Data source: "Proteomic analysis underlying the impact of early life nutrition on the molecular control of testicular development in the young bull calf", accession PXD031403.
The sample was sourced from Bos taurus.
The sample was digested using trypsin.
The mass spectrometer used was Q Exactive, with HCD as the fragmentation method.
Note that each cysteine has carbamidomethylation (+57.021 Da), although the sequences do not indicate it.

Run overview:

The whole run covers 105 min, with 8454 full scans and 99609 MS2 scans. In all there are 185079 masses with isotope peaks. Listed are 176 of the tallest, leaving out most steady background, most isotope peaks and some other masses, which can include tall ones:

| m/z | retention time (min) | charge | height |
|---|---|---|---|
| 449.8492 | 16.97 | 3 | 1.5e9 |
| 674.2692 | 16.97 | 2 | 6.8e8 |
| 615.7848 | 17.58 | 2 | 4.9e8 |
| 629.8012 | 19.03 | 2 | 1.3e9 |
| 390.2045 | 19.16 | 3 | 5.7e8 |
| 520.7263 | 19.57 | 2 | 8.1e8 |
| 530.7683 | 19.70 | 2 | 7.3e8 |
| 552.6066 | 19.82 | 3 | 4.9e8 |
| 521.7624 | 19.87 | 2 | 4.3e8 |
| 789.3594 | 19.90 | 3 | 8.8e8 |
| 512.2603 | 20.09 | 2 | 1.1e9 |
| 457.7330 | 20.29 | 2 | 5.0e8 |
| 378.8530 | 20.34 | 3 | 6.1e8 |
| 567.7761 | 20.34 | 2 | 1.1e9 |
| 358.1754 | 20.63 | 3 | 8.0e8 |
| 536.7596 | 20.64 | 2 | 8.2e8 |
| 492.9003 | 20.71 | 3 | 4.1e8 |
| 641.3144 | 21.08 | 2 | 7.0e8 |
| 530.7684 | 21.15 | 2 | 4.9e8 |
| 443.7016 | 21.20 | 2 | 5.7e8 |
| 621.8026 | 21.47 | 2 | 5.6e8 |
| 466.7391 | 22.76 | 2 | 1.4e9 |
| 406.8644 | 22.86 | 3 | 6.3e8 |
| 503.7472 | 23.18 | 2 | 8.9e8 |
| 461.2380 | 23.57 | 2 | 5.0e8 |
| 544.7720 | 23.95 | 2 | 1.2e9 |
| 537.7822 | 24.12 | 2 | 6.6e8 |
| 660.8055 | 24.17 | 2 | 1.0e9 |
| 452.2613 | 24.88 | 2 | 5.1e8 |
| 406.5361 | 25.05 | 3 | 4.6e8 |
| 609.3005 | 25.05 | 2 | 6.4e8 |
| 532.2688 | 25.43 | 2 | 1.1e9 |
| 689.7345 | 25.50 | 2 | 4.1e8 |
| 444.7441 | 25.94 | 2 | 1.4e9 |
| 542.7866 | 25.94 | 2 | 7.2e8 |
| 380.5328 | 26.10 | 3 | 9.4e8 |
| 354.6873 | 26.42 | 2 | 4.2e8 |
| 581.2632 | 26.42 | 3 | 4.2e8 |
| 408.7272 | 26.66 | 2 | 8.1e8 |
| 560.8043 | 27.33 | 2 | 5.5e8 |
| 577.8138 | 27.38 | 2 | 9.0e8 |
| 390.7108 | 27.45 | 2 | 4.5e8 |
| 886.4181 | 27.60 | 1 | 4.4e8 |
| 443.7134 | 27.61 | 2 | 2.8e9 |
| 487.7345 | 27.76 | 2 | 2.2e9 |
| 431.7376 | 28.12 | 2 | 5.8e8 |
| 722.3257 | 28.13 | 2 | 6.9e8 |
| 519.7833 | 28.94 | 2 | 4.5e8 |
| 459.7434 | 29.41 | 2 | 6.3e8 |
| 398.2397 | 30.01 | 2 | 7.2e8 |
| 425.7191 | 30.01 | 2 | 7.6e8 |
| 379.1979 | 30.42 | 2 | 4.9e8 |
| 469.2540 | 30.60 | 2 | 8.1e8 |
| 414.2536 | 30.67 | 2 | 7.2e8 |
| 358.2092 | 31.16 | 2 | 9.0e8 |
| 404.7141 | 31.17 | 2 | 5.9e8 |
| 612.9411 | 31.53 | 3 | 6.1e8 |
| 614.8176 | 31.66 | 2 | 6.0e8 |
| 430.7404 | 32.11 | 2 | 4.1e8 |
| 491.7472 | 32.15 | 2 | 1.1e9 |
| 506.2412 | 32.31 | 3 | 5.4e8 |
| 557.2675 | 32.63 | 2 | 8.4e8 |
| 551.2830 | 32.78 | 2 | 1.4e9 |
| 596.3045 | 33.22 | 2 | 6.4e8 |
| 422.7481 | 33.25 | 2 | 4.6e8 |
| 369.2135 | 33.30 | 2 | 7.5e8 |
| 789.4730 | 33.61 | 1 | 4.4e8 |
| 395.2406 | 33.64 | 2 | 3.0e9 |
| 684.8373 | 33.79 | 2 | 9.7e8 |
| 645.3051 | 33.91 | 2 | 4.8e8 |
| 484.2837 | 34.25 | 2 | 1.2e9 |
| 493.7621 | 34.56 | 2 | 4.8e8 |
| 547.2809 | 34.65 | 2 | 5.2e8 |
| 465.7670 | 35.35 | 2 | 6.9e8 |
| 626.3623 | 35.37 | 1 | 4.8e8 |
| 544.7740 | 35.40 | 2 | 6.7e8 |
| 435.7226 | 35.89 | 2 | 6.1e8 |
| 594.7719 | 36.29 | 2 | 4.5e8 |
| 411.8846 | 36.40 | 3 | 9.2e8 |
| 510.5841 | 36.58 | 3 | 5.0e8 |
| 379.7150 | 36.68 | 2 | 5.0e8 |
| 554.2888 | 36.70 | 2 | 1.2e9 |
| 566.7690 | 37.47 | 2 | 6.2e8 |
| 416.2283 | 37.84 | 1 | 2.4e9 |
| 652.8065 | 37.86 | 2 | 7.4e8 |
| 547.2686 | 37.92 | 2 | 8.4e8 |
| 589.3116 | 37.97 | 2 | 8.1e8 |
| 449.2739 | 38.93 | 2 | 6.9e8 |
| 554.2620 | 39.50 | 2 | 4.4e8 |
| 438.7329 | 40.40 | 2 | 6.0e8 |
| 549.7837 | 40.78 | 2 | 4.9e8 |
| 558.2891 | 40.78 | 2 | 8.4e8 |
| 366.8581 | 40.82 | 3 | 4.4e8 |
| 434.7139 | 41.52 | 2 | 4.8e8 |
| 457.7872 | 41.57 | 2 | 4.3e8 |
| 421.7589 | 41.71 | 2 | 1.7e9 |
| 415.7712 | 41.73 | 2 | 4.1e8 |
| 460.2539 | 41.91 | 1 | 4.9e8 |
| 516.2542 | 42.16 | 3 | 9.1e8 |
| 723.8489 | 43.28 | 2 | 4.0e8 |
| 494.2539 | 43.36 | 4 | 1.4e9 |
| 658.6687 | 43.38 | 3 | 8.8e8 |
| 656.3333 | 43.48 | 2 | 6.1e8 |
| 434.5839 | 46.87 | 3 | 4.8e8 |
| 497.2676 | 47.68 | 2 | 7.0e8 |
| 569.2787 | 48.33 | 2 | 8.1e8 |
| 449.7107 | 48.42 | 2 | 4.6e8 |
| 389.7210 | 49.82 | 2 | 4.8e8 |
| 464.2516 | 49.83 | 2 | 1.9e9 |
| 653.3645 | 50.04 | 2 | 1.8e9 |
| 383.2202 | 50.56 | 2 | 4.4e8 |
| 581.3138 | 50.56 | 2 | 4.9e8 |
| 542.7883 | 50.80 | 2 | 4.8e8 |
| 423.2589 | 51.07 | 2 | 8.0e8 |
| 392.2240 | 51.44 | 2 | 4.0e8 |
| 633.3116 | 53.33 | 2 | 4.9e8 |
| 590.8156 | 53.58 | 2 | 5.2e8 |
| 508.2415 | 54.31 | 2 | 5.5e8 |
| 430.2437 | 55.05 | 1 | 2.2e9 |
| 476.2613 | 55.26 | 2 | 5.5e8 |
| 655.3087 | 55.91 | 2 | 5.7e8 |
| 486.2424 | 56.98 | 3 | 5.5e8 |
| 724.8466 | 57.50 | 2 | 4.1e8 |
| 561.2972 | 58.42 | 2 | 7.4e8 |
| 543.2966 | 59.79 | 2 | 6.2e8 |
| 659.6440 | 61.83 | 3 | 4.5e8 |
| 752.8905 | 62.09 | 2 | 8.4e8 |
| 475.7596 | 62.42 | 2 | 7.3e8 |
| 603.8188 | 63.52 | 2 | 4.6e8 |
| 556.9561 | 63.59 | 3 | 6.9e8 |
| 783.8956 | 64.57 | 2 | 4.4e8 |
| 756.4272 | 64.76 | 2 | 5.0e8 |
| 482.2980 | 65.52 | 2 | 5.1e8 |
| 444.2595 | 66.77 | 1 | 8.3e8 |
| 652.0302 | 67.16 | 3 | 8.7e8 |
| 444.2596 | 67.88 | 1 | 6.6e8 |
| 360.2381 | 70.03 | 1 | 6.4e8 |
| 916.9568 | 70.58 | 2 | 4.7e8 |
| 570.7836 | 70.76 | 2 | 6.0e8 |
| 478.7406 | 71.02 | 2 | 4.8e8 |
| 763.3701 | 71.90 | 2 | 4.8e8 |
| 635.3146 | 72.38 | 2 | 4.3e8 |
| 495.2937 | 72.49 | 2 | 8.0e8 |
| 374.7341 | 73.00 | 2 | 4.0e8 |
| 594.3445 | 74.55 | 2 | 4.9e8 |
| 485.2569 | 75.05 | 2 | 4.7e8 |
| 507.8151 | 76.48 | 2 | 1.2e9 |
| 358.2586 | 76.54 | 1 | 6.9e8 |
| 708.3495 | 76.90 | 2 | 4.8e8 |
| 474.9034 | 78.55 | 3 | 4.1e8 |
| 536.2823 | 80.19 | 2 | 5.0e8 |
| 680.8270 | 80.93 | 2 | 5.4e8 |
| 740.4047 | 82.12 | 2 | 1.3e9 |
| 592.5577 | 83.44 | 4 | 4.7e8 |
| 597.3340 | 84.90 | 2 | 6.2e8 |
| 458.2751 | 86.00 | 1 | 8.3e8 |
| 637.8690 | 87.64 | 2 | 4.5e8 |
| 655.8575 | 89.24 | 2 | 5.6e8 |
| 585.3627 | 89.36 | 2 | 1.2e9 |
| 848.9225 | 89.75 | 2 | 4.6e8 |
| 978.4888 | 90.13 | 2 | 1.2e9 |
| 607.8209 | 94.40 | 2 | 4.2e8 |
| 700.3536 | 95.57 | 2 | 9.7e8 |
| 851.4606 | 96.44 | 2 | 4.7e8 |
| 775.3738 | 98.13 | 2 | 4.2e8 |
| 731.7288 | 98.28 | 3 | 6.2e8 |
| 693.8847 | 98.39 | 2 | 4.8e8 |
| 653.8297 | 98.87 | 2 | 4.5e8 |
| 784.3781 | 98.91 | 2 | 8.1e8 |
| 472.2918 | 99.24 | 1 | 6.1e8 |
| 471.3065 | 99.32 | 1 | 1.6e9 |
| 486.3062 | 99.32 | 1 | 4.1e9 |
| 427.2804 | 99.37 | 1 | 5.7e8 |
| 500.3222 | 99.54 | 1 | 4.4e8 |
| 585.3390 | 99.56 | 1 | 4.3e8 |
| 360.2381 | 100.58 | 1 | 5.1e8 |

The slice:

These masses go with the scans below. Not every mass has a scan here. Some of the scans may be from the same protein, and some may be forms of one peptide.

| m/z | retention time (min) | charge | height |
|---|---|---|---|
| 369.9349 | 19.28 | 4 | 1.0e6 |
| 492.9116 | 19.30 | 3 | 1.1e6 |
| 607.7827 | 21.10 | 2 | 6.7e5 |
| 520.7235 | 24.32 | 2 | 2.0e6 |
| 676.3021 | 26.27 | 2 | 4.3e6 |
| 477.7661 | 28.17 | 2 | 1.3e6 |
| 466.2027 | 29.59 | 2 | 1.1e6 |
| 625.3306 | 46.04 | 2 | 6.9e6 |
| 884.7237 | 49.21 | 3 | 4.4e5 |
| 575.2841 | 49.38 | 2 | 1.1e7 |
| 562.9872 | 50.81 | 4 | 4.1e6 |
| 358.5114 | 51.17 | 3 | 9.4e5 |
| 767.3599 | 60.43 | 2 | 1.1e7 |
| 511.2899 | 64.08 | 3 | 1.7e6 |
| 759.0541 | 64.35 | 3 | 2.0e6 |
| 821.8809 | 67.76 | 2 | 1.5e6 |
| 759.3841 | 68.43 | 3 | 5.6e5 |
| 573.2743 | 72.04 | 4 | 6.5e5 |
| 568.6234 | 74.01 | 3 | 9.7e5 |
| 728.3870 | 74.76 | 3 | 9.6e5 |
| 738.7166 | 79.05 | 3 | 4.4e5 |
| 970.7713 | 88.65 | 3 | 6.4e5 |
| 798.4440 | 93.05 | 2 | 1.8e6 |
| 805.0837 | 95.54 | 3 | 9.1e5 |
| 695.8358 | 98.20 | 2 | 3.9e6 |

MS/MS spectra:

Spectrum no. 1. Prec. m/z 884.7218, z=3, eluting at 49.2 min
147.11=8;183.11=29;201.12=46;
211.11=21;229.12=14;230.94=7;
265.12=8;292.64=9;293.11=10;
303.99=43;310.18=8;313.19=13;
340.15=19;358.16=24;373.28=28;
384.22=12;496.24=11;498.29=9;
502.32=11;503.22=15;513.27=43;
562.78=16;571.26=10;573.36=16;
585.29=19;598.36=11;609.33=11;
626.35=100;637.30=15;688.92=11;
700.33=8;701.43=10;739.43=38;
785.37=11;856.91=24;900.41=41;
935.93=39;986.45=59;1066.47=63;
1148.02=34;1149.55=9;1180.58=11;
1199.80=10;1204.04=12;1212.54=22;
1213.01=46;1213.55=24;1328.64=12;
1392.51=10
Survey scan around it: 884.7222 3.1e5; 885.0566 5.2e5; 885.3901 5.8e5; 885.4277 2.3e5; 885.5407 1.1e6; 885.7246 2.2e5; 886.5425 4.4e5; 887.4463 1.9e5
Best match: EVEYCTASGSWSDRQPVDSTSYK
Chance of being right: 0.99
Source protein: protein-tyrosine-phosphatase (PTPRM, E1BPU9)
Fragment annotation: y1 at 147.11 | a2 at 201.12 | b2-H2O at 211.11 | b2 at 229.12 | int(EY-CO) at 265.12 | int(EY) at 293.11 | y2 at 310.18 | b3-H2O at 340.15 | b3 at 358.16 | b4-H2O at 503.22 | y5 at 585.29 | y6 at 700.33 | y15++ at 856.91 | y16++ at 900.41 | y17++ at 935.93 | y18++ at 986.45 | y19++ at 1066.47 | y20++ at 1148.02 | y10 at 1180.58 | y21++ at 1212.54

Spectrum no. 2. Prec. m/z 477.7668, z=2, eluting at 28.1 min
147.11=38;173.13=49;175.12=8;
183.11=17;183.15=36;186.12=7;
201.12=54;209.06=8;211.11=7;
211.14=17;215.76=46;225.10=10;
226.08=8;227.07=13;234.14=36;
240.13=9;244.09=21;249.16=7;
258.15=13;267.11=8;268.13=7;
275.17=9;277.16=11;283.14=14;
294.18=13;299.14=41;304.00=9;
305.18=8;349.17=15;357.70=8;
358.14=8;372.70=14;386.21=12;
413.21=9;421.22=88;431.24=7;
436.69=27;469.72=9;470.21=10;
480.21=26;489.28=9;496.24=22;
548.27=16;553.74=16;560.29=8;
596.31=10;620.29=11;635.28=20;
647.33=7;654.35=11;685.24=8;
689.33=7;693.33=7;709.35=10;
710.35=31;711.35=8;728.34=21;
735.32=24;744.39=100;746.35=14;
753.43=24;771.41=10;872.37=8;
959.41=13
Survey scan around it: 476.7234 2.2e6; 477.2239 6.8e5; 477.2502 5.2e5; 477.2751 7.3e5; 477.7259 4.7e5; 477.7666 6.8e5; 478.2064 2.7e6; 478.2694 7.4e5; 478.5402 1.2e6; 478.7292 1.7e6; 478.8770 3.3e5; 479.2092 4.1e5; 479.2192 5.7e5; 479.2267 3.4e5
Best match: LPPVGADSAK
Chance of being right: 0.99
Source protein: Elongin-A (ELOA, F6R5L6)
Fragment annotation: y1 at 147.11 | a2 at 183.15 | y2-NH3 at 201.12 | b2 at 211.14 | int(GAD) at 244.09 | int(PPV) at 294.18 | y3 at 305.18 | y8++ at 372.70 | y9++ at 421.22 | y6 at 548.27 | y7 at 647.33 | y8 at 744.39
Another precursor seems to contribute: YYFSHDTDEQK/3 at m/z 478.21, with y2 at 275.17 | y5 at 620.29 | y6 at 735.32 | y7 at 872.37 | y8 at 959.41

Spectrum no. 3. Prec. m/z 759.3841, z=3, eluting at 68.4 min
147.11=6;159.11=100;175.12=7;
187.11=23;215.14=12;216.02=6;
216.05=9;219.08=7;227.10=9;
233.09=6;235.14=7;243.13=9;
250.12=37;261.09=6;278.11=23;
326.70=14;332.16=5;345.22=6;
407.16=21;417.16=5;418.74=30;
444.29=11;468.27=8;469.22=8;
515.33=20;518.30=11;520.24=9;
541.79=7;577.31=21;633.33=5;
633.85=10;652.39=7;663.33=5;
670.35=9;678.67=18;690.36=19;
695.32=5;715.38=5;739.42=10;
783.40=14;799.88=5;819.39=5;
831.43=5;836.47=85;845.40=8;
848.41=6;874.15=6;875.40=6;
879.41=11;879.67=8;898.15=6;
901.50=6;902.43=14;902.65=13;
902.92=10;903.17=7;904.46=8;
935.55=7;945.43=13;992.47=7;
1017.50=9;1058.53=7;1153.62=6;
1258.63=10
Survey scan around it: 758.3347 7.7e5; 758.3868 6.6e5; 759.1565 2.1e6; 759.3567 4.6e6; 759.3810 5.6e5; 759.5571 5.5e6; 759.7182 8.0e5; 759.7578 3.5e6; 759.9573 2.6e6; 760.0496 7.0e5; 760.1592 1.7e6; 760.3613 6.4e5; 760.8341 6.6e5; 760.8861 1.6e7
Best match: LEPELEPEPHLLTN(+0.98)GETTQK
Chance of being right: 0.60
Source protein: Drebrin (DBN1, A0A3S5ZP47), if the peptide is right
Fragment annotation: y1 at 147.11 | a2 at 215.14 | b2 at 243.13 | y6++ at 332.16 | b4 at 469.22 | y6 at 663.33 | y12++ at 670.35 | y18+++ at 678.67 | b12-H2O++ at 690.36 | y14++ at 783.40 | y8 at 879.41 | y16++ at 904.46 | y9 at 992.47 | y18++ at 1017.50

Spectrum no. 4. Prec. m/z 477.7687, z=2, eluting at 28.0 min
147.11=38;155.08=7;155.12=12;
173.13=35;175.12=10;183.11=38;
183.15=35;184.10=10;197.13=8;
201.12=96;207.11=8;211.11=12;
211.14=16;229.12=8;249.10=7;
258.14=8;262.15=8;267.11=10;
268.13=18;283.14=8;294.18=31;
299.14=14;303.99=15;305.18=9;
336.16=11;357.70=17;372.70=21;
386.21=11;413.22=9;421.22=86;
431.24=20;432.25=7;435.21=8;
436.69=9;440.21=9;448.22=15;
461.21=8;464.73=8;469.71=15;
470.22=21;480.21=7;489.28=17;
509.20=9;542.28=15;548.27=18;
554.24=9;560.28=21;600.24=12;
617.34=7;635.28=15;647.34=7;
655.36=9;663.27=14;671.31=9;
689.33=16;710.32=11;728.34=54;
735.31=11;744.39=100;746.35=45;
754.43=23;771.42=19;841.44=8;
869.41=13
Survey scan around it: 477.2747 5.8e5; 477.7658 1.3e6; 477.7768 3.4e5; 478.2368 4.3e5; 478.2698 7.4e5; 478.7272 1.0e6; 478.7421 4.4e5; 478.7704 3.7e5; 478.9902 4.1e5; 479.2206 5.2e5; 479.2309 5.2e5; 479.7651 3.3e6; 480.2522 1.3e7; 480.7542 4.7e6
The same precursor as scan 2 and at about the same time. The peaks in common include that scan's b2, y1, y3, y6, y7, y8, y8++ and y9++.
Best match: LPPVGADSAK
Chance of being right: 0.98
Source protein: Elongin-A (ELOA, F6R5L6)
Fragment annotation: y1 at 147.11 | a2 at 183.15 | y2-NH3 at 201.12 | b2 at 211.14 | int(PPV) at 294.18 | y3 at 305.18 | y8++ at 372.70 | y9++ at 421.22 | int(PVGAD) at 440.21 | y6 at 548.27 | y7 at 647.34 | y8 at 744.39 | y9 at 841.44

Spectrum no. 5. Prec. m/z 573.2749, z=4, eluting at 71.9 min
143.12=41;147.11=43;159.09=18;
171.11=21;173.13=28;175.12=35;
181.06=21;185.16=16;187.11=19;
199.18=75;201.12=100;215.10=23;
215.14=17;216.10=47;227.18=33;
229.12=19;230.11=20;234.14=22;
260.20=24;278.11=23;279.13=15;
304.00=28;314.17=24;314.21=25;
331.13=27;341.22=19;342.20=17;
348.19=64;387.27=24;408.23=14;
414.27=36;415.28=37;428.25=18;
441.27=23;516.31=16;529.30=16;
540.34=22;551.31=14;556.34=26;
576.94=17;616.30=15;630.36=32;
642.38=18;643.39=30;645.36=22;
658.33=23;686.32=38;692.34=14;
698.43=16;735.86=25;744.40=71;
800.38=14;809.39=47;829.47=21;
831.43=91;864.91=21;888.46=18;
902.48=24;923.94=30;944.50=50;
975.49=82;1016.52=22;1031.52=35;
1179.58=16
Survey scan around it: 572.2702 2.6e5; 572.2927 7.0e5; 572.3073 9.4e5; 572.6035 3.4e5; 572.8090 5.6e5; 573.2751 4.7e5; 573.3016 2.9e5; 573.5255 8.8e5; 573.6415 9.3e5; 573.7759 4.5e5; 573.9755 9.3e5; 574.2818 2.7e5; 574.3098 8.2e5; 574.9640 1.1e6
Best match: SQDITQFVGHLSSEHTDFNK
Chance of being right: 0.90
Source protein: Zinc fingers and homeoboxes 3 (ZHX3, A0ABI0NPU6)
Fragment annotation: y1 at 147.11 | b2 at 216.10 | b3 at 331.13 | y3 at 408.23 | y16+++ at 616.30 | y12++ at 686.32 | y18+++ at 692.34 | y13++ at 735.86 | y14-H2O++ at 800.38 | y14++ at 809.39 | y15-NH3++ at 864.91 | y16++ at 923.94
Another precursor seems to contribute: AVSGWEEVLR/2 at m/z 573.30, with b2 at 171.11 | y1 at 175.12 | y3 at 387.27 | y4 at 516.31 | y5 at 645.36 | y6 at 831.43 | y7 at 888.46 | y8 at 975.49

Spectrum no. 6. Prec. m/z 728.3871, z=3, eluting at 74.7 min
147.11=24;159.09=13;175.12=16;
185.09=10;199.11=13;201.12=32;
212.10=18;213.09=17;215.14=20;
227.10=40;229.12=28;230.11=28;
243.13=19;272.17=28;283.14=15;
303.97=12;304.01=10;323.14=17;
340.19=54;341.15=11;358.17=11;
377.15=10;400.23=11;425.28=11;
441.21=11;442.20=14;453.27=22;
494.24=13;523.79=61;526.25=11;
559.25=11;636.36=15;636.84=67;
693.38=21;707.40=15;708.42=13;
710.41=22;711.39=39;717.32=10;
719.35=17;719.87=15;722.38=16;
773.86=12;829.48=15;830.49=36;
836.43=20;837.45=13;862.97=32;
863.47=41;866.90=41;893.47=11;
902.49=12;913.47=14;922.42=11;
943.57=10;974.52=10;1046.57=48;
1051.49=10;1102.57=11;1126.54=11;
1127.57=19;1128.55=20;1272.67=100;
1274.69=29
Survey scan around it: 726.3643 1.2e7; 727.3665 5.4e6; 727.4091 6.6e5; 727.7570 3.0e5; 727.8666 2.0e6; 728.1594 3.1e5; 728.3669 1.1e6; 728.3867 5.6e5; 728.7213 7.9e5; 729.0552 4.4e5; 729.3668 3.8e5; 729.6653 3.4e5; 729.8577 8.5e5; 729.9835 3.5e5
Best match: QTQTPELLPEPLEAHVQPR
Chance of being right: 0.99
Source protein: CDKN1A interacting zinc finger protein 1 (CIZ1, A0AAA9RYD6)
Fragment annotation: y1 at 175.12 | int(TP) at 199.11 | b2-H2O at 212.10 | b2-NH3 at 213.09 | int(EL-CO) at 215.14 | int(PE) at 227.10 | b2 at 230.11 | int(EL) at 243.13 | y2 at 272.17 | int(PEL) at 340.19 | b3-NH3 at 341.15 | b3 at 358.17 | y3 at 400.23 | b4-H2O at 441.21 | b4-NH3 at 442.20 | int(PELL) at 453.27 | y9++ at 523.79 | y5 at 636.36 | y11++ at 636.84 | y12++ at 693.38 | y6 at 707.40 | p-H2O+++ at 722.38 | y7 at 836.43 | y15++ at 862.97 | y15++ M+1 at 863.47 | b8-H2O at 893.47 | y9 at 1046.57 | y11 at 1272.67

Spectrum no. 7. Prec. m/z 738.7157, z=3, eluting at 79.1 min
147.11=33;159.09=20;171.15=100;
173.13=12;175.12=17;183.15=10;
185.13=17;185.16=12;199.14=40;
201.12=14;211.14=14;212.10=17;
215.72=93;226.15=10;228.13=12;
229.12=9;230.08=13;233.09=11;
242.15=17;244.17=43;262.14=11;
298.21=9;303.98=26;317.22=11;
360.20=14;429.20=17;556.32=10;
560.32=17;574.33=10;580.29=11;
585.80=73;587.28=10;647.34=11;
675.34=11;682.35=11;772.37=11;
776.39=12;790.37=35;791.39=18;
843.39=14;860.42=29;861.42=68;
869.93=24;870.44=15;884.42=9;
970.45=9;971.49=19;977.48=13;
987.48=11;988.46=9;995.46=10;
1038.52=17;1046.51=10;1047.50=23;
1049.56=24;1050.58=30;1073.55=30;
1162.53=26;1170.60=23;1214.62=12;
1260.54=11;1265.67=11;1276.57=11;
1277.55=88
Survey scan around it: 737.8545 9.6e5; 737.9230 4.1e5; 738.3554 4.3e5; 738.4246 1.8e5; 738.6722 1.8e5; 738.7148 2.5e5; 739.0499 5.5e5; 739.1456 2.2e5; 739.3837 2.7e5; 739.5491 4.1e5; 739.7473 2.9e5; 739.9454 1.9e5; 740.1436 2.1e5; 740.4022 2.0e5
Best match: VLM(+15.99)LTLQNDPPSLETGVQDK
Chance of being right: 0.90
Source protein: Serine/threonine-protein kinase OSR1 (OXSR1, F1MYV9)
Fragment annotation: y1 at 147.11 | a2 at 185.16 | y2 at 262.14 | b3 at 360.20 | b5-H2O at 556.32 | b5 at 574.33 | y11++ at 585.80 | y6 at 647.34 | y7 at 776.39 | y10 at 1073.55 | y11 at 1170.60
Another precursor seems to contribute: VVDDWANDGWGLK/2 at m/z 737.85, with b2 at 199.14 | y3 at 317.22 | b4 at 429.20 | y5 at 560.32 | y9 at 1046.51

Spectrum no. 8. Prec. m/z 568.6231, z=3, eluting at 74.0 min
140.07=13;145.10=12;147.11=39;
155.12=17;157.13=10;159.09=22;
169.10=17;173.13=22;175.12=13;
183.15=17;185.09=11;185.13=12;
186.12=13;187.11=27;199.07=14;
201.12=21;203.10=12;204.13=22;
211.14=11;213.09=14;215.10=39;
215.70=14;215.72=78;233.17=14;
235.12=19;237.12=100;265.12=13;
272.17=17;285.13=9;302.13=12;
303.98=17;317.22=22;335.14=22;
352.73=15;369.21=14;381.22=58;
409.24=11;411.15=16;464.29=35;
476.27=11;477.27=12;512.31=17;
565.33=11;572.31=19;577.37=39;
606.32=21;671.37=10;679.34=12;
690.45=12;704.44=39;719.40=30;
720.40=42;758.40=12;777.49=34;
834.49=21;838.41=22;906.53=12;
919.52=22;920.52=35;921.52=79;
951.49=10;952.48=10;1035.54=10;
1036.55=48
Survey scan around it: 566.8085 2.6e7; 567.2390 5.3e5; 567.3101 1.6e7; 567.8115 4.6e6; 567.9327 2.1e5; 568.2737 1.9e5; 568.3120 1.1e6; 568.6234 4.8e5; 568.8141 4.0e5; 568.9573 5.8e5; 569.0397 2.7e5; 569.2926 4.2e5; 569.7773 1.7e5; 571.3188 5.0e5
Best match: TYNGYWNTPLLPHK
Chance of being right: 0.90
Source protein: protein-tyrosine-phosphatase (PTPRM, E1BPU9)
Fragment annotation: y1 at 147.11 | immonium W at 159.09 | a2 at 237.12 | b2 at 265.12 | int(YNG) at 335.14 | y6++ at 352.73 | y3 at 381.22 | y4-NH3 at 477.27 | y6 at 704.44 | y8 at 919.52

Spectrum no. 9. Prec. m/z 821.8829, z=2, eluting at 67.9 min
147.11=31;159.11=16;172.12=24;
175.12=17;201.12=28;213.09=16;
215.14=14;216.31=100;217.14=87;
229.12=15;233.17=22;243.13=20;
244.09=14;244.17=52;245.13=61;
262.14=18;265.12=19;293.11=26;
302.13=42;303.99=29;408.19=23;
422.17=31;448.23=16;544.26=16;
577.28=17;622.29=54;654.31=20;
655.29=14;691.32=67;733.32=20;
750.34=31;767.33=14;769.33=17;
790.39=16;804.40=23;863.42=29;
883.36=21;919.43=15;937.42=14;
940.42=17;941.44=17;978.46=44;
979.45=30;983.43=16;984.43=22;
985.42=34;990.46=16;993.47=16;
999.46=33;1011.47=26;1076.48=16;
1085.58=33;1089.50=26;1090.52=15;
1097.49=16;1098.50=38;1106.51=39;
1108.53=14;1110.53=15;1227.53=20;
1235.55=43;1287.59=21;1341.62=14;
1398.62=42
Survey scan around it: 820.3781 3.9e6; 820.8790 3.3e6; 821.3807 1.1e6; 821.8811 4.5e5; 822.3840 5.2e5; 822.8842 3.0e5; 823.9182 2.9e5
Best match: MLYEQDLQSLCDK
Chance of being right: 0.90
Source protein: Zinc fingers and homeoboxes 3 (ZHX3, A0ABI0NPU6)
Fragment annotation: y1 at 147.11 | a2 at 217.14 | b2 at 245.13 | y2 at 262.14 | b3 at 408.19 | y3 at 422.17 | y5 at 622.29 | y6-NH3 at 733.32 | y6 at 750.34 | y7 at 863.42 | y8 at 978.46 | y9-NH3 at 1089.50 | y9 at 1106.51 | y10 at 1235.55 | y11 at 1398.62

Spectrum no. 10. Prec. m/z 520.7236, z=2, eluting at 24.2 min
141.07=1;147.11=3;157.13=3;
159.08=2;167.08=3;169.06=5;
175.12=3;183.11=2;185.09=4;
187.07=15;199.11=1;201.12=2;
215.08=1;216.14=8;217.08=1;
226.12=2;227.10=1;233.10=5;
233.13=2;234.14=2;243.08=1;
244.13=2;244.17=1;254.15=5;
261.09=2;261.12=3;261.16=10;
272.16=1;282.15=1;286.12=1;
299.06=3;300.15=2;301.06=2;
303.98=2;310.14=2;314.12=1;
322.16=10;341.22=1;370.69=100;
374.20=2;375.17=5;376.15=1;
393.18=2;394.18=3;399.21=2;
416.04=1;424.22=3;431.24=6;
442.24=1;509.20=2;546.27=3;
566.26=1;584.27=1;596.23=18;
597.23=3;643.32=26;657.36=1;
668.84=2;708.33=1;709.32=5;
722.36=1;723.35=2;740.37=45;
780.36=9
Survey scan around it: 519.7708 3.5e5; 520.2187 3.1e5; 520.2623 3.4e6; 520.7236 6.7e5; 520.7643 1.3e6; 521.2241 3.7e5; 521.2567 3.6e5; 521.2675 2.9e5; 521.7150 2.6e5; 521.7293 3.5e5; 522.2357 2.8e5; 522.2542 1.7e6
Best match: EMAISDCSK
Chance of being right: 0.99
Source protein: Tetratricopeptide repeat protein 1 (TTC1, Q3ZBR5)
Fragment annotation: y1 at 147.11 | y2-H2O at 216.14 | a2 at 233.10 | y2 at 234.14 | b2-H2O at 243.08 | b2 at 261.09 | b3-H2O at 314.12 | y3 at 394.18 | y4 at 509.20 | y5 at 596.23 | y6 at 709.32 | y7 at 780.36
Another precursor seems to contribute: EGIPPDQQR/2 at m/z 520.26, with y1 at 175.12 | b2 at 187.07 | b3 at 300.15 | y3 at 431.24 | y4 at 546.27 | y5 at 643.32 | y6 at 740.37

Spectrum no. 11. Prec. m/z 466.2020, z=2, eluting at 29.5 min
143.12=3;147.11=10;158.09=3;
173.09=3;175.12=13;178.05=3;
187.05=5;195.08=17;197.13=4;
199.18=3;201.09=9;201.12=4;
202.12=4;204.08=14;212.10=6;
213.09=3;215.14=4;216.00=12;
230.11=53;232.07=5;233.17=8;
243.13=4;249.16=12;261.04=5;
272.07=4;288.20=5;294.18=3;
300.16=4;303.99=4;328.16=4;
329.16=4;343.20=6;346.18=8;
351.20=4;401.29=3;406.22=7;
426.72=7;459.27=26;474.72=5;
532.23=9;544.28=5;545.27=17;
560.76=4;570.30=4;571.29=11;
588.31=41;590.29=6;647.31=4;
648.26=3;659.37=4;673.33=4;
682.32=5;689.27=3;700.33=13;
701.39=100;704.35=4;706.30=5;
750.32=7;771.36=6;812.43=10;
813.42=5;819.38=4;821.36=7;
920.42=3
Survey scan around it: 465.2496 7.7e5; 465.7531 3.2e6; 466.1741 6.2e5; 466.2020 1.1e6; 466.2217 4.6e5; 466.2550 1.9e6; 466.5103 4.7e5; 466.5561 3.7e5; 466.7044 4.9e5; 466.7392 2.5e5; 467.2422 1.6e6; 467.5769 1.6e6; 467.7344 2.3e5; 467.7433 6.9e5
Best match: CAEGYGFK
Chance of being right: 0.90
Source protein: protein-tyrosine-phosphatase (PTPRM, E1BPU9)
Fragment annotation: y1 at 147.11 | a2 at 204.08 | b2 at 232.07 | y2 at 294.18 | y3 at 351.20 | y5 at 571.29 | y6-H2O at 682.32 | y6 at 700.33 | y7 at 771.36
Another precursor seems to contribute: TQLEINGR/2 at m/z 465.75, with y1 at 175.12 | b2 at 230.11 | b3 at 343.20 | y3 at 346.18 | y4 at 459.27 | y5 at 588.31 | y6 at 701.39

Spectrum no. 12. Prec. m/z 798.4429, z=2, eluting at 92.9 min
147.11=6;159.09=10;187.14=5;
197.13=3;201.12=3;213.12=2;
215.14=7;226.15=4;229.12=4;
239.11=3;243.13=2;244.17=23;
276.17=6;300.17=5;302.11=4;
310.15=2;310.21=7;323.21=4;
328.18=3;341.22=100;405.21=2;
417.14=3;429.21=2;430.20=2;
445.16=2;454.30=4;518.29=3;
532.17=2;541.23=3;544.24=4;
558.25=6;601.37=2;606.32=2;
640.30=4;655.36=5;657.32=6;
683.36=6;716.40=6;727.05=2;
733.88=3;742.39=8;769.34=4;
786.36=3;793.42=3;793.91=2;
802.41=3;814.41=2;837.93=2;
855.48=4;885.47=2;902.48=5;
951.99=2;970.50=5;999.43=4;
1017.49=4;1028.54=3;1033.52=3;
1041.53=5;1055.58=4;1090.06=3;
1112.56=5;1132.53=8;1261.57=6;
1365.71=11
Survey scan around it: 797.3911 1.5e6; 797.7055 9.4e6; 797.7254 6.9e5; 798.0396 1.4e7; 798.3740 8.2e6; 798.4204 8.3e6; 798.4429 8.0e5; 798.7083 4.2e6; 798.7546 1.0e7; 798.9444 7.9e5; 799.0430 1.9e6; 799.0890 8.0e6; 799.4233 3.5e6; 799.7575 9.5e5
Best match: LWLQGIDVQDAPLK
Chance of being right: 0.60
Close rivals: LWLQGIDVQDALPK, probability 0.30
Source protein: protein-tyrosine-phosphatase (PTPRM, E1BPU9), if the peptide is right
Fragment annotation for the first candidate: y1 at 147.11 | immonium W at 159.09 | b2 at 300.17 | y8 at 885.47 | y10 at 1055.58

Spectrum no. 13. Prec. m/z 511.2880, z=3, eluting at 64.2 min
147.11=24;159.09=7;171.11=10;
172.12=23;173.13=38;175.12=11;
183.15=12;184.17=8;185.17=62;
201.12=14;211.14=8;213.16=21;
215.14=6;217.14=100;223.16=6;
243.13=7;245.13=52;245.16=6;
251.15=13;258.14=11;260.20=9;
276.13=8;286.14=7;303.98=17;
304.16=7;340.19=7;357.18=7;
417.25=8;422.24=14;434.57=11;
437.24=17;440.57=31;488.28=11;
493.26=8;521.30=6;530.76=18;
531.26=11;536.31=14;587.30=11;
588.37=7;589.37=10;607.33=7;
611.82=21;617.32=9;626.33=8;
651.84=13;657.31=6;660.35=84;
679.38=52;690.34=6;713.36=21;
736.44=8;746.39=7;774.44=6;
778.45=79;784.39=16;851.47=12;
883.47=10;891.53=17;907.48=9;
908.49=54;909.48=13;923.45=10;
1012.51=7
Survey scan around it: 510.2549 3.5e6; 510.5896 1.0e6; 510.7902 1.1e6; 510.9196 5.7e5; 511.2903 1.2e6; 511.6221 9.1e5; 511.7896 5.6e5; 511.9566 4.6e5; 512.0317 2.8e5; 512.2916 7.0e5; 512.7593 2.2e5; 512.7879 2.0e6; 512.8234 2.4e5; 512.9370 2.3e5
Best match: VLPPLEVASDNHLK
Chance of being right: 0.99
Source protein: Elongin-A (ELOA, F6R5L6)
Fragment annotation: y1 at 147.11 | a2 at 185.17 | b2 at 213.16 | int(VAS) at 258.14 | y2 at 260.20 | int(PLE) at 340.19 | y6++ at 357.18 | int(PPLE) at 437.24 | y12+++ at 440.57 | int(PPLEV) at 536.31 | y11++ at 611.82 | y5 at 626.33 | y12-NH3++ at 651.84 | y12++ at 660.35 | y6 at 713.36 | y7 at 784.39 | y8 at 883.47 | y9 at 1012.51

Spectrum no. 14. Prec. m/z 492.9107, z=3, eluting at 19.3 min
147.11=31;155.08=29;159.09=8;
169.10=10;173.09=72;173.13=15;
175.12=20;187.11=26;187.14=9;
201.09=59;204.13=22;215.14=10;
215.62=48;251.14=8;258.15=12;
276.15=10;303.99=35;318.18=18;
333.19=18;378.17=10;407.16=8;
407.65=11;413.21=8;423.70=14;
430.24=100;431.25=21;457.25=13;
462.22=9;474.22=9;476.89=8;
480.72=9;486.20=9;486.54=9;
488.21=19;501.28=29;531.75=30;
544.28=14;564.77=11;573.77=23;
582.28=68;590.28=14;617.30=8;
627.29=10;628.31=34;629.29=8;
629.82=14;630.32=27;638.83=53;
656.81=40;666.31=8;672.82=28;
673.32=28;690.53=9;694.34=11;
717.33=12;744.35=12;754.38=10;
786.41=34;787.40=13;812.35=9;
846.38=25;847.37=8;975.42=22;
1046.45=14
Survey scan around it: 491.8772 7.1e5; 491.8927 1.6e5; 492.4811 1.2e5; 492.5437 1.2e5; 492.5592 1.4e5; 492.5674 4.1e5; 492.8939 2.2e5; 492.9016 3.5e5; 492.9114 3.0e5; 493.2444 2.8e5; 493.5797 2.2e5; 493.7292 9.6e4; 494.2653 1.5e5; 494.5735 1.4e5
Best match: AEITGNHDAHLNGK
Chance of being right: 0.99
Source protein: Apolipoprotein B (APOB, E1BNR0)
Fragment annotation: y1 at 147.11 | a2 at 173.09 | y2-NH3 at 187.11 | b2 at 201.09 | y2 at 204.13 | y5-NH3++ at 276.15 | y3 at 318.18 | y10++ at 531.75 | y11-NH3++ at 573.77 | y11++ at 582.28 | y12-H2O++ at 629.82 | y12-NH3++ at 630.32 | y12++ at 638.83 | b13-H2O++ at 656.81 | y13-H2O++ at 694.34 | y7 at 754.38 | b10 at 1046.45

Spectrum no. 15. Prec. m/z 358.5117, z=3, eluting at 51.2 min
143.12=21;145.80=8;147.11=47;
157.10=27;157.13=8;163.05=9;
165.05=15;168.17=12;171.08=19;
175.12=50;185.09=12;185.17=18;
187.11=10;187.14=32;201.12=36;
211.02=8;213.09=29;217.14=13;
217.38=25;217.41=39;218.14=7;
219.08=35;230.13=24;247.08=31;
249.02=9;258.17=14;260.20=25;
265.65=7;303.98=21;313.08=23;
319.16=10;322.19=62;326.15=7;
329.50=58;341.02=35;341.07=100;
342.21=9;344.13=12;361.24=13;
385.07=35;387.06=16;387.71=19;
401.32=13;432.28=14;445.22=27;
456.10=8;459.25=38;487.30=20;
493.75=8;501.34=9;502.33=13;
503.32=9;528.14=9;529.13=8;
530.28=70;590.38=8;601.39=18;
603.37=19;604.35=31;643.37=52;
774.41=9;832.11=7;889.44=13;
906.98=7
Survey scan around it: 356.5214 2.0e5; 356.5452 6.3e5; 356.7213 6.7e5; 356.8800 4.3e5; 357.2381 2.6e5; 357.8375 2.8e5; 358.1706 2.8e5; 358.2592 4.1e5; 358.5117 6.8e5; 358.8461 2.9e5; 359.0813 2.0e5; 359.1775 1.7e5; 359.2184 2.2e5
Best match: SPDMLAHFR
Chance of being right: 0.99
Source protein: AP-1 complex subunit gamma (AP1G1, A0AAA9TSD9)
Fragment annotation: a2 at 157.10 | y1 at 175.12 | b2 at 185.09 | y3++ at 230.13 | y4++ at 265.65 | y2 at 322.19 | y8+++ at 329.50 | int(PDM) at 344.13 | y6++ at 387.71 | y7++ at 445.22 | y3 at 459.25 | y8++ at 493.75 | y4 at 530.28 | y5 at 643.37 | y6 at 774.41 | y7 at 889.44

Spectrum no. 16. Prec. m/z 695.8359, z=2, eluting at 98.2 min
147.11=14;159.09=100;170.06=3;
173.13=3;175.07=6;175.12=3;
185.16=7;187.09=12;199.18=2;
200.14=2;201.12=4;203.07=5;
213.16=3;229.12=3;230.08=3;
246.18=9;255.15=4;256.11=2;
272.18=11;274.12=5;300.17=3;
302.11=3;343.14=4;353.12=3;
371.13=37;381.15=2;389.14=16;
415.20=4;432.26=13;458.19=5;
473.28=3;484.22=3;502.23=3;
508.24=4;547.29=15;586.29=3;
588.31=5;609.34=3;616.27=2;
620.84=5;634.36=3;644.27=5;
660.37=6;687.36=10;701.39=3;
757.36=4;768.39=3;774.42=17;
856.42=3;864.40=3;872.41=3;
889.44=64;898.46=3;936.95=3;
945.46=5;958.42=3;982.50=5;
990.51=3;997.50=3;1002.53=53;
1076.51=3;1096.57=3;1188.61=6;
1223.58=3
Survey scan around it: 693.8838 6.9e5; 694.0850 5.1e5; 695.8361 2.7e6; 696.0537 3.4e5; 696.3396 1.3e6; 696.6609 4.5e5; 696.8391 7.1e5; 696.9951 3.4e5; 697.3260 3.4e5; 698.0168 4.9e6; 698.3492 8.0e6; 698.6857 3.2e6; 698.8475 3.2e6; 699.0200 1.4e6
Best match: DSWLDNIDWVK
Chance of being right: 0.99
Source protein: CD2 antigen cytoplasmic tail-binding protein 2 (CD2BP2, A0AAA9T3B8)
Fragment annotation: y1 at 147.11 | immonium W at 159.09 | a2 at 175.07 | int(LD-CO) at 201.12 | b2 at 203.07 | int(LD) at 229.12 | int(DN) at 230.08 | y2 at 246.18 | int(SW-H2O) at 256.11 | int(WL-CO) at 272.18 | int(SW) at 274.12 | int(WL) at 300.17 | int(DW) at 302.11 | b3-H2O at 371.13 | b3 at 389.14 | int(WLD) at 415.20 | y3 at 432.26 | int(DNID) at 458.19 | b4-H2O at 484.22 | b4 at 502.23 | y4 at 547.29 | y9-NH3++ at 586.29 | y5 at 660.37 | y6 at 774.42 | y7-NH3 at 872.41 | y7 at 889.44 | y8 at 1002.53 | y9 at 1188.61

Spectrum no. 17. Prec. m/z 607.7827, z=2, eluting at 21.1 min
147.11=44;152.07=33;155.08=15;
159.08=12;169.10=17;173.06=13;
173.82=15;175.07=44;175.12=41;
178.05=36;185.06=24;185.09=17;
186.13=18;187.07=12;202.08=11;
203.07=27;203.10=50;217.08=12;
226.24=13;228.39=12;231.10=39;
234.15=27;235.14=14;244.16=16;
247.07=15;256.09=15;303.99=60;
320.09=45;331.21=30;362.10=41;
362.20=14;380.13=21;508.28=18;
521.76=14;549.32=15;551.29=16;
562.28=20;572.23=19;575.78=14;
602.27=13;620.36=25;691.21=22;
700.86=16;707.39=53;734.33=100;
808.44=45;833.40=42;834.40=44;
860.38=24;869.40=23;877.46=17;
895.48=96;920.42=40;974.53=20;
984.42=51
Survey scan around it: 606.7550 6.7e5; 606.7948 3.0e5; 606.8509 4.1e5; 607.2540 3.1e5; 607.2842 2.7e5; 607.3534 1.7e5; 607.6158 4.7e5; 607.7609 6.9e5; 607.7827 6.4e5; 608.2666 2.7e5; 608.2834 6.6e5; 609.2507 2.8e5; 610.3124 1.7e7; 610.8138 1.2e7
Best match: DGM(+15.99)STSATTSLK
Chance of being right: 0.99
Source protein: Apolipoprotein B (APOB, E1BNR0)
Fragment annotation: y1 at 147.11 | b2 at 173.06 | b3-CH4SO at 256.09 | b3 at 320.09 | y10++ at 521.76 | y5 at 549.32 | y6 at 620.36 | y7 at 707.39 | y8 at 808.44 | y9-H2O at 877.46 | y9 at 895.48

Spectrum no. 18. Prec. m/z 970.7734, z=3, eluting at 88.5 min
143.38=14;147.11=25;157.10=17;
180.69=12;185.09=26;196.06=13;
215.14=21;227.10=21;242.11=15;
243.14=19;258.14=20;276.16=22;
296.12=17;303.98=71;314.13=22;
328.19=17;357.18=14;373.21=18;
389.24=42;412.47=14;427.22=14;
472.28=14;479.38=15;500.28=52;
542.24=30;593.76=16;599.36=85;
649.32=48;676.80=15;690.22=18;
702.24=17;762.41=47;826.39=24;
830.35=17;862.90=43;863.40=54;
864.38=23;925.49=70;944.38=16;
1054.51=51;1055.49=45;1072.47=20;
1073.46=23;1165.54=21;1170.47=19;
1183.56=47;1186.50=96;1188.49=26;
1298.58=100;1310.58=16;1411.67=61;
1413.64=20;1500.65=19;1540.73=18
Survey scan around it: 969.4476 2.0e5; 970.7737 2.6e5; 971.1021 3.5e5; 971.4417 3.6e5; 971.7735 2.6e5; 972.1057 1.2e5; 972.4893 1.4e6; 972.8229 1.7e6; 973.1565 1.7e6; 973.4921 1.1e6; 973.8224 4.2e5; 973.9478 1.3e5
Best match: LENKPEDDMNPSELDEEYLMELEK
Chance of being right: 0.99
Source protein: Tetratricopeptide repeat protein 1 (TTC1, Q3ZBR5)
Fragment annotation: y1 at 147.11 | int(PS-CO) at 157.10 | int(PS) at 185.09 | a2 at 215.14 | int(PE) at 227.10 | b4++ at 243.14 | y2-H2O at 258.14 | y2 at 276.16 | int(PSE-H2O) at 296.12 | int(PSE) at 314.13 | b3 at 357.18 | y3 at 389.24 | int(PSEL) at 427.22 | int(PSELD) at 542.24 | b10++ at 593.76 | y5 at 649.32 | b12-H2O++ at 676.80 | int(PEDDMN) at 702.24 | y6 at 762.41 | b7 at 826.39 | y14++ at 862.90 | y14++ M+1 at 863.40 | b15++ at 864.38 | y7 at 925.49 | y8 at 1054.51 | b9 at 1072.47 | y9-H2O at 1165.54 | y9 at 1183.56 | b10 at 1186.50 | b20-NH3++ at 1188.49 | y10 at 1298.58 | y11 at 1411.67 | y12 at 1540.73

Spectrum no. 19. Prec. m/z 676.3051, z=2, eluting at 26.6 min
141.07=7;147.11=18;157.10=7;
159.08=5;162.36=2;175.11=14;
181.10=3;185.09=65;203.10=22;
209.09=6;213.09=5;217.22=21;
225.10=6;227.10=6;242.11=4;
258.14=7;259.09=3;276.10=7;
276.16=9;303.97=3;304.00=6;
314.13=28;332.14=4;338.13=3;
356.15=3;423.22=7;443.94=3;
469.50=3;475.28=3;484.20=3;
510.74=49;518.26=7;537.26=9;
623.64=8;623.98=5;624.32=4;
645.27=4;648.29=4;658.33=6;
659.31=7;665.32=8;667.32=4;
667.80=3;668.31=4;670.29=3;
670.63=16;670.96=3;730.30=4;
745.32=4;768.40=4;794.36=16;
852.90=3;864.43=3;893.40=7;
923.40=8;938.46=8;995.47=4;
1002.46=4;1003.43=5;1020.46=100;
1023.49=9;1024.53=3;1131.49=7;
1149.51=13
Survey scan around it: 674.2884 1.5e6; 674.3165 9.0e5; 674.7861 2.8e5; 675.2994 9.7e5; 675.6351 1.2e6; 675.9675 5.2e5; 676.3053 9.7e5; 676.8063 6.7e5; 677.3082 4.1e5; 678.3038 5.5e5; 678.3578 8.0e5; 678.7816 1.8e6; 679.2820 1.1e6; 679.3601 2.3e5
Best match: TTEPEEQNFEK
Chance of being right: 0.99
Source protein: Elongin-A (ELOA, F6R5L6)
Fragment annotation: y1 at 147.11 | a2 at 175.11 | b2-H2O at 185.09 | b2 at 203.10 | int(EP-H2O) at 209.09 | int(EP) at 227.10 | y2-H2O at 258.14 | int(EE) at 259.09 | y2 at 276.16 | b3-H2O at 314.13 | b3 at 332.14 | int(EPE-H2O) at 338.13 | int(EPE) at 356.15 | y3 at 423.22 | int(PEEQ) at 484.20 | y8++ at 510.74 | y4 at 537.26 | y5-NH3 at 648.29 | y5 at 665.32 | y6 at 794.36 | y7 at 923.40 | y8-H2O at 1002.46 | y8-NH3 at 1003.43 | y8 at 1020.46 | y9-H2O at 1131.49 | y9 at 1149.51

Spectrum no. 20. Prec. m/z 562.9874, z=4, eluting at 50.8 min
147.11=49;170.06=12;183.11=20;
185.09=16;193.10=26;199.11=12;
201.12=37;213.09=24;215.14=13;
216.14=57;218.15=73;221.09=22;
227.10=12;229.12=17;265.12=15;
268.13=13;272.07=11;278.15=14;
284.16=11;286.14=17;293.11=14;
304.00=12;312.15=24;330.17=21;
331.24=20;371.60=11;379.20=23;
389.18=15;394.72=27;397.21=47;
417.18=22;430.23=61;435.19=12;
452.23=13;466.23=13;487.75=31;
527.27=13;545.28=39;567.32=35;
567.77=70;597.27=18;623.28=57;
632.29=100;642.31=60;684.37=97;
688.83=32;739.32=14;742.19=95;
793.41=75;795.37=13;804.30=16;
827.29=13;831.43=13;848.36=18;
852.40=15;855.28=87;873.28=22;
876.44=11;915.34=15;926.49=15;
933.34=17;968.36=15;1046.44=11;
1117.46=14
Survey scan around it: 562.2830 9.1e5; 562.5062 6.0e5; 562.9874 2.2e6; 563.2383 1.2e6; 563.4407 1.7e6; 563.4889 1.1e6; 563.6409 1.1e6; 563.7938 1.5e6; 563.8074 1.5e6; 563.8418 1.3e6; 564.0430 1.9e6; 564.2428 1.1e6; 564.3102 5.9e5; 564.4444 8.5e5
Best match: unknown

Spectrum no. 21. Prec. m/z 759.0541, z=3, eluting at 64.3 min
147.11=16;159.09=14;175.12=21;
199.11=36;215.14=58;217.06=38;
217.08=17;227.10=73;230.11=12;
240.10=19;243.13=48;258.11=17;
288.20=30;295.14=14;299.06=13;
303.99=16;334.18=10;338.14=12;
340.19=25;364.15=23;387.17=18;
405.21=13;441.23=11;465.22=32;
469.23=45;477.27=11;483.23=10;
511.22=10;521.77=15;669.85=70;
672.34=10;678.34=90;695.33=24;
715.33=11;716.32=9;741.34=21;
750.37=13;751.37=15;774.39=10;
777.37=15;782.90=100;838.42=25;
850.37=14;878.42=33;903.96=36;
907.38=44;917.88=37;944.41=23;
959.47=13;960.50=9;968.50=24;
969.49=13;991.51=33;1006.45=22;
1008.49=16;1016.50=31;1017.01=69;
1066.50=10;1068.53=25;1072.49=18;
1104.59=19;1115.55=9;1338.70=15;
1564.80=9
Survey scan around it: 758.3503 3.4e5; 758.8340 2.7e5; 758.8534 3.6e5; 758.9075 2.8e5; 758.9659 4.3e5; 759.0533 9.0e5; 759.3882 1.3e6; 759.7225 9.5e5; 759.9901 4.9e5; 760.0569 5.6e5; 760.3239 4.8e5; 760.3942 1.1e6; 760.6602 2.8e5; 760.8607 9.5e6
Best match: LEPELEPEPHLLTNGETTQK
Chance of being right: 0.99
Source protein: Drebrin (DBN1, A0A3S5ZP47)
Fragment annotation: y1 at 147.11 | int(EP-CO) at 199.11 | a2 at 215.14 | int(EP) at 227.10 | int(TQ) at 230.11 | b2 at 243.13 | y5-NH3++ at 295.14 | b3 at 340.19 | a4 at 441.23 | b4 at 469.23 | y4 at 477.27 | y12++ at 669.85 | y18+++ at 678.34 | int(PELEPE) at 695.33 | y14-NH3++ at 774.39 | y7 at 777.37 | y14++ at 782.90 | y15-H2O++ at 838.42 | y8 at 878.42 | y16++ at 903.96 | y17-H2O++ at 959.47 | y17++ at 968.50 | y9 at 991.51 | y18-NH3++ at 1008.49 | b9-H2O at 1016.50 | y18++ at 1017.01 | y10 at 1104.59 | y12 at 1338.70 | y14 at 1564.80
Another precursor seems to contribute: TDFFVGGEEGMAEK/2 at m/z 758.84, with b2 at 217.08 | b3 at 364.15 | b4 at 511.22 | y8 at 850.37 | y9 at 907.38 | y10 at 1006.45

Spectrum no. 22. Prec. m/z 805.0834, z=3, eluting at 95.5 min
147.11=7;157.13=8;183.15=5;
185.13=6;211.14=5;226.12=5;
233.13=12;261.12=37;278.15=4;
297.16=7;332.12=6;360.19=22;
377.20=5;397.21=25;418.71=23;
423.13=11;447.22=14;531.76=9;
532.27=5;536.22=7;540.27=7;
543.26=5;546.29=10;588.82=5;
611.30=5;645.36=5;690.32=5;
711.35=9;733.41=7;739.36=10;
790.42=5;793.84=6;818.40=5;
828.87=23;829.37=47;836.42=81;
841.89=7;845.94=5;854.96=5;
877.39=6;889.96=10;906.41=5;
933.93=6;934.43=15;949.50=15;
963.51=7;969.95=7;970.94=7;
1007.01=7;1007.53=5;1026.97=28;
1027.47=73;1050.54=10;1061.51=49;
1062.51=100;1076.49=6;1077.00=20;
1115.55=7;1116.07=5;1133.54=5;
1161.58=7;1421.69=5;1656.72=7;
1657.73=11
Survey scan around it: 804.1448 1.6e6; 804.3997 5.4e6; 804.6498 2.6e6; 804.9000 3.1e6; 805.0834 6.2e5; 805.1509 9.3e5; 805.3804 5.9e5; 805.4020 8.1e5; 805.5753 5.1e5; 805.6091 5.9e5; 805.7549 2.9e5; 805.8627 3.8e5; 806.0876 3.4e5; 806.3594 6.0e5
Best match: ALESSFAQNPLPLDEELDRLR
Chance of being right: 0.90
Source protein: Zinc fingers and homeoboxes 3 (ZHX3, A0ABI0NPU6)
Fragment annotation: a2 at 157.13 | b2 at 185.13 | y12++ at 733.41 | y13++ at 790.42 | y14-NH3++ at 845.94 | y15++ at 889.96 | y16++ at 963.51 | y17++ at 1007.01 | b10-H2O at 1027.47 | y18++ at 1050.54

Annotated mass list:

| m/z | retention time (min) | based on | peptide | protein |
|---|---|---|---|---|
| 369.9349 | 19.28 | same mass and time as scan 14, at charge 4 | AEITGNHDAHLNGK | APOB |
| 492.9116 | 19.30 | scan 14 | AEITGNHDAHLNGK | APOB |
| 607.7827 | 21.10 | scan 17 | DGM(+15.99)STSATTSLK | APOB |
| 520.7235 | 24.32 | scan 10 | EMAISDCSK | TTC1 |
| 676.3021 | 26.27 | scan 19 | TTEPEEQNFEK | ELOA |
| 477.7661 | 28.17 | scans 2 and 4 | LPPVGADSAK | ELOA |
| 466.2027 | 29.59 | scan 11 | CAEGYGFK | PTPRM |
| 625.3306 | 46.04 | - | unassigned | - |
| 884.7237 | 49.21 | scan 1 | EVEYCTASGSWSDRQPVDSTSYK | PTPRM |
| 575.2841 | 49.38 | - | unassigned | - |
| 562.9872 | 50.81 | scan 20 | unassigned | - |
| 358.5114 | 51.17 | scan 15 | SPDMLAHFR | AP1G1 |
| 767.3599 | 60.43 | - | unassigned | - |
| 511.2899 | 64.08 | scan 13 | VLPPLEVASDNHLK | ELOA |
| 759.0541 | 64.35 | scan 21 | LEPELEPEPHLLTNGETTQK | DBN1 |
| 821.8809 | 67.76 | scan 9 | MLYEQDLQSLCDK | ZHX3 |
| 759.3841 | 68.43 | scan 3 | LEPELEPEPHLLTN(+0.98)GETTQK (uncertain) | DBN1, if the peptide is right |
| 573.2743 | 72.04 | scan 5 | SQDITQFVGHLSSEHTDFNK | ZHX3 |
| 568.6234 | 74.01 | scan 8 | TYNGYWNTPLLPHK | PTPRM |
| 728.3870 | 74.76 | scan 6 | QTQTPELLPEPLEAHVQPR | CIZ1 |
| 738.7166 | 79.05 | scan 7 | VLM(+15.99)LTLQNDPPSLETGVQDK | OXSR1 |
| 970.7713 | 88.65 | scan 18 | LENKPEDDMNPSELDEEYLMELEK | TTC1 |
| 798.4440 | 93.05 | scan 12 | LWLQGIDVQDAPLK (uncertain) | PTPRM, if the peptide is right |
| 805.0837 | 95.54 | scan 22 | ALESSFAQNPLPLDEELDRLR | ZHX3 |
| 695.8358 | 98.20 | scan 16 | DSWLDNIDWVK | CD2BP2 |

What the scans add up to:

- Scans 1, 8 and 11: 3 peptides of protein-tyrosine-phosphatase (PTPRM, E1BPU9). These scans cover residues 317-339, 683-696 and 894-901 of its 1468 residues. Scan 12 may belong here too.
- Scans 2, 4, 13 and 19: 3 peptides of Elongin-A (ELOA, F6R5L6). These scans cover residues 107-117, 336-349 and 489-498 of its 802 residues.
- Scans 5, 9 and 22: 3 peptides of Zinc fingers and homeoboxes 3 (ZHX3, A0ABI0NPU6). These scans cover residues 86-105, 621-641 and 847-859 of its 968 residues.
- Scans 10 and 18: 2 peptides of Tetratricopeptide repeat protein 1 (TTC1, Q3ZBR5). These scans cover residues 79-102 and 172-180 of its 292 residues.
- Scans 14 and 17: 2 peptides of Apolipoprotein B (APOB, E1BNR0). These scans cover residues 1647-1658 and 3006-3019 of its 4567 residues.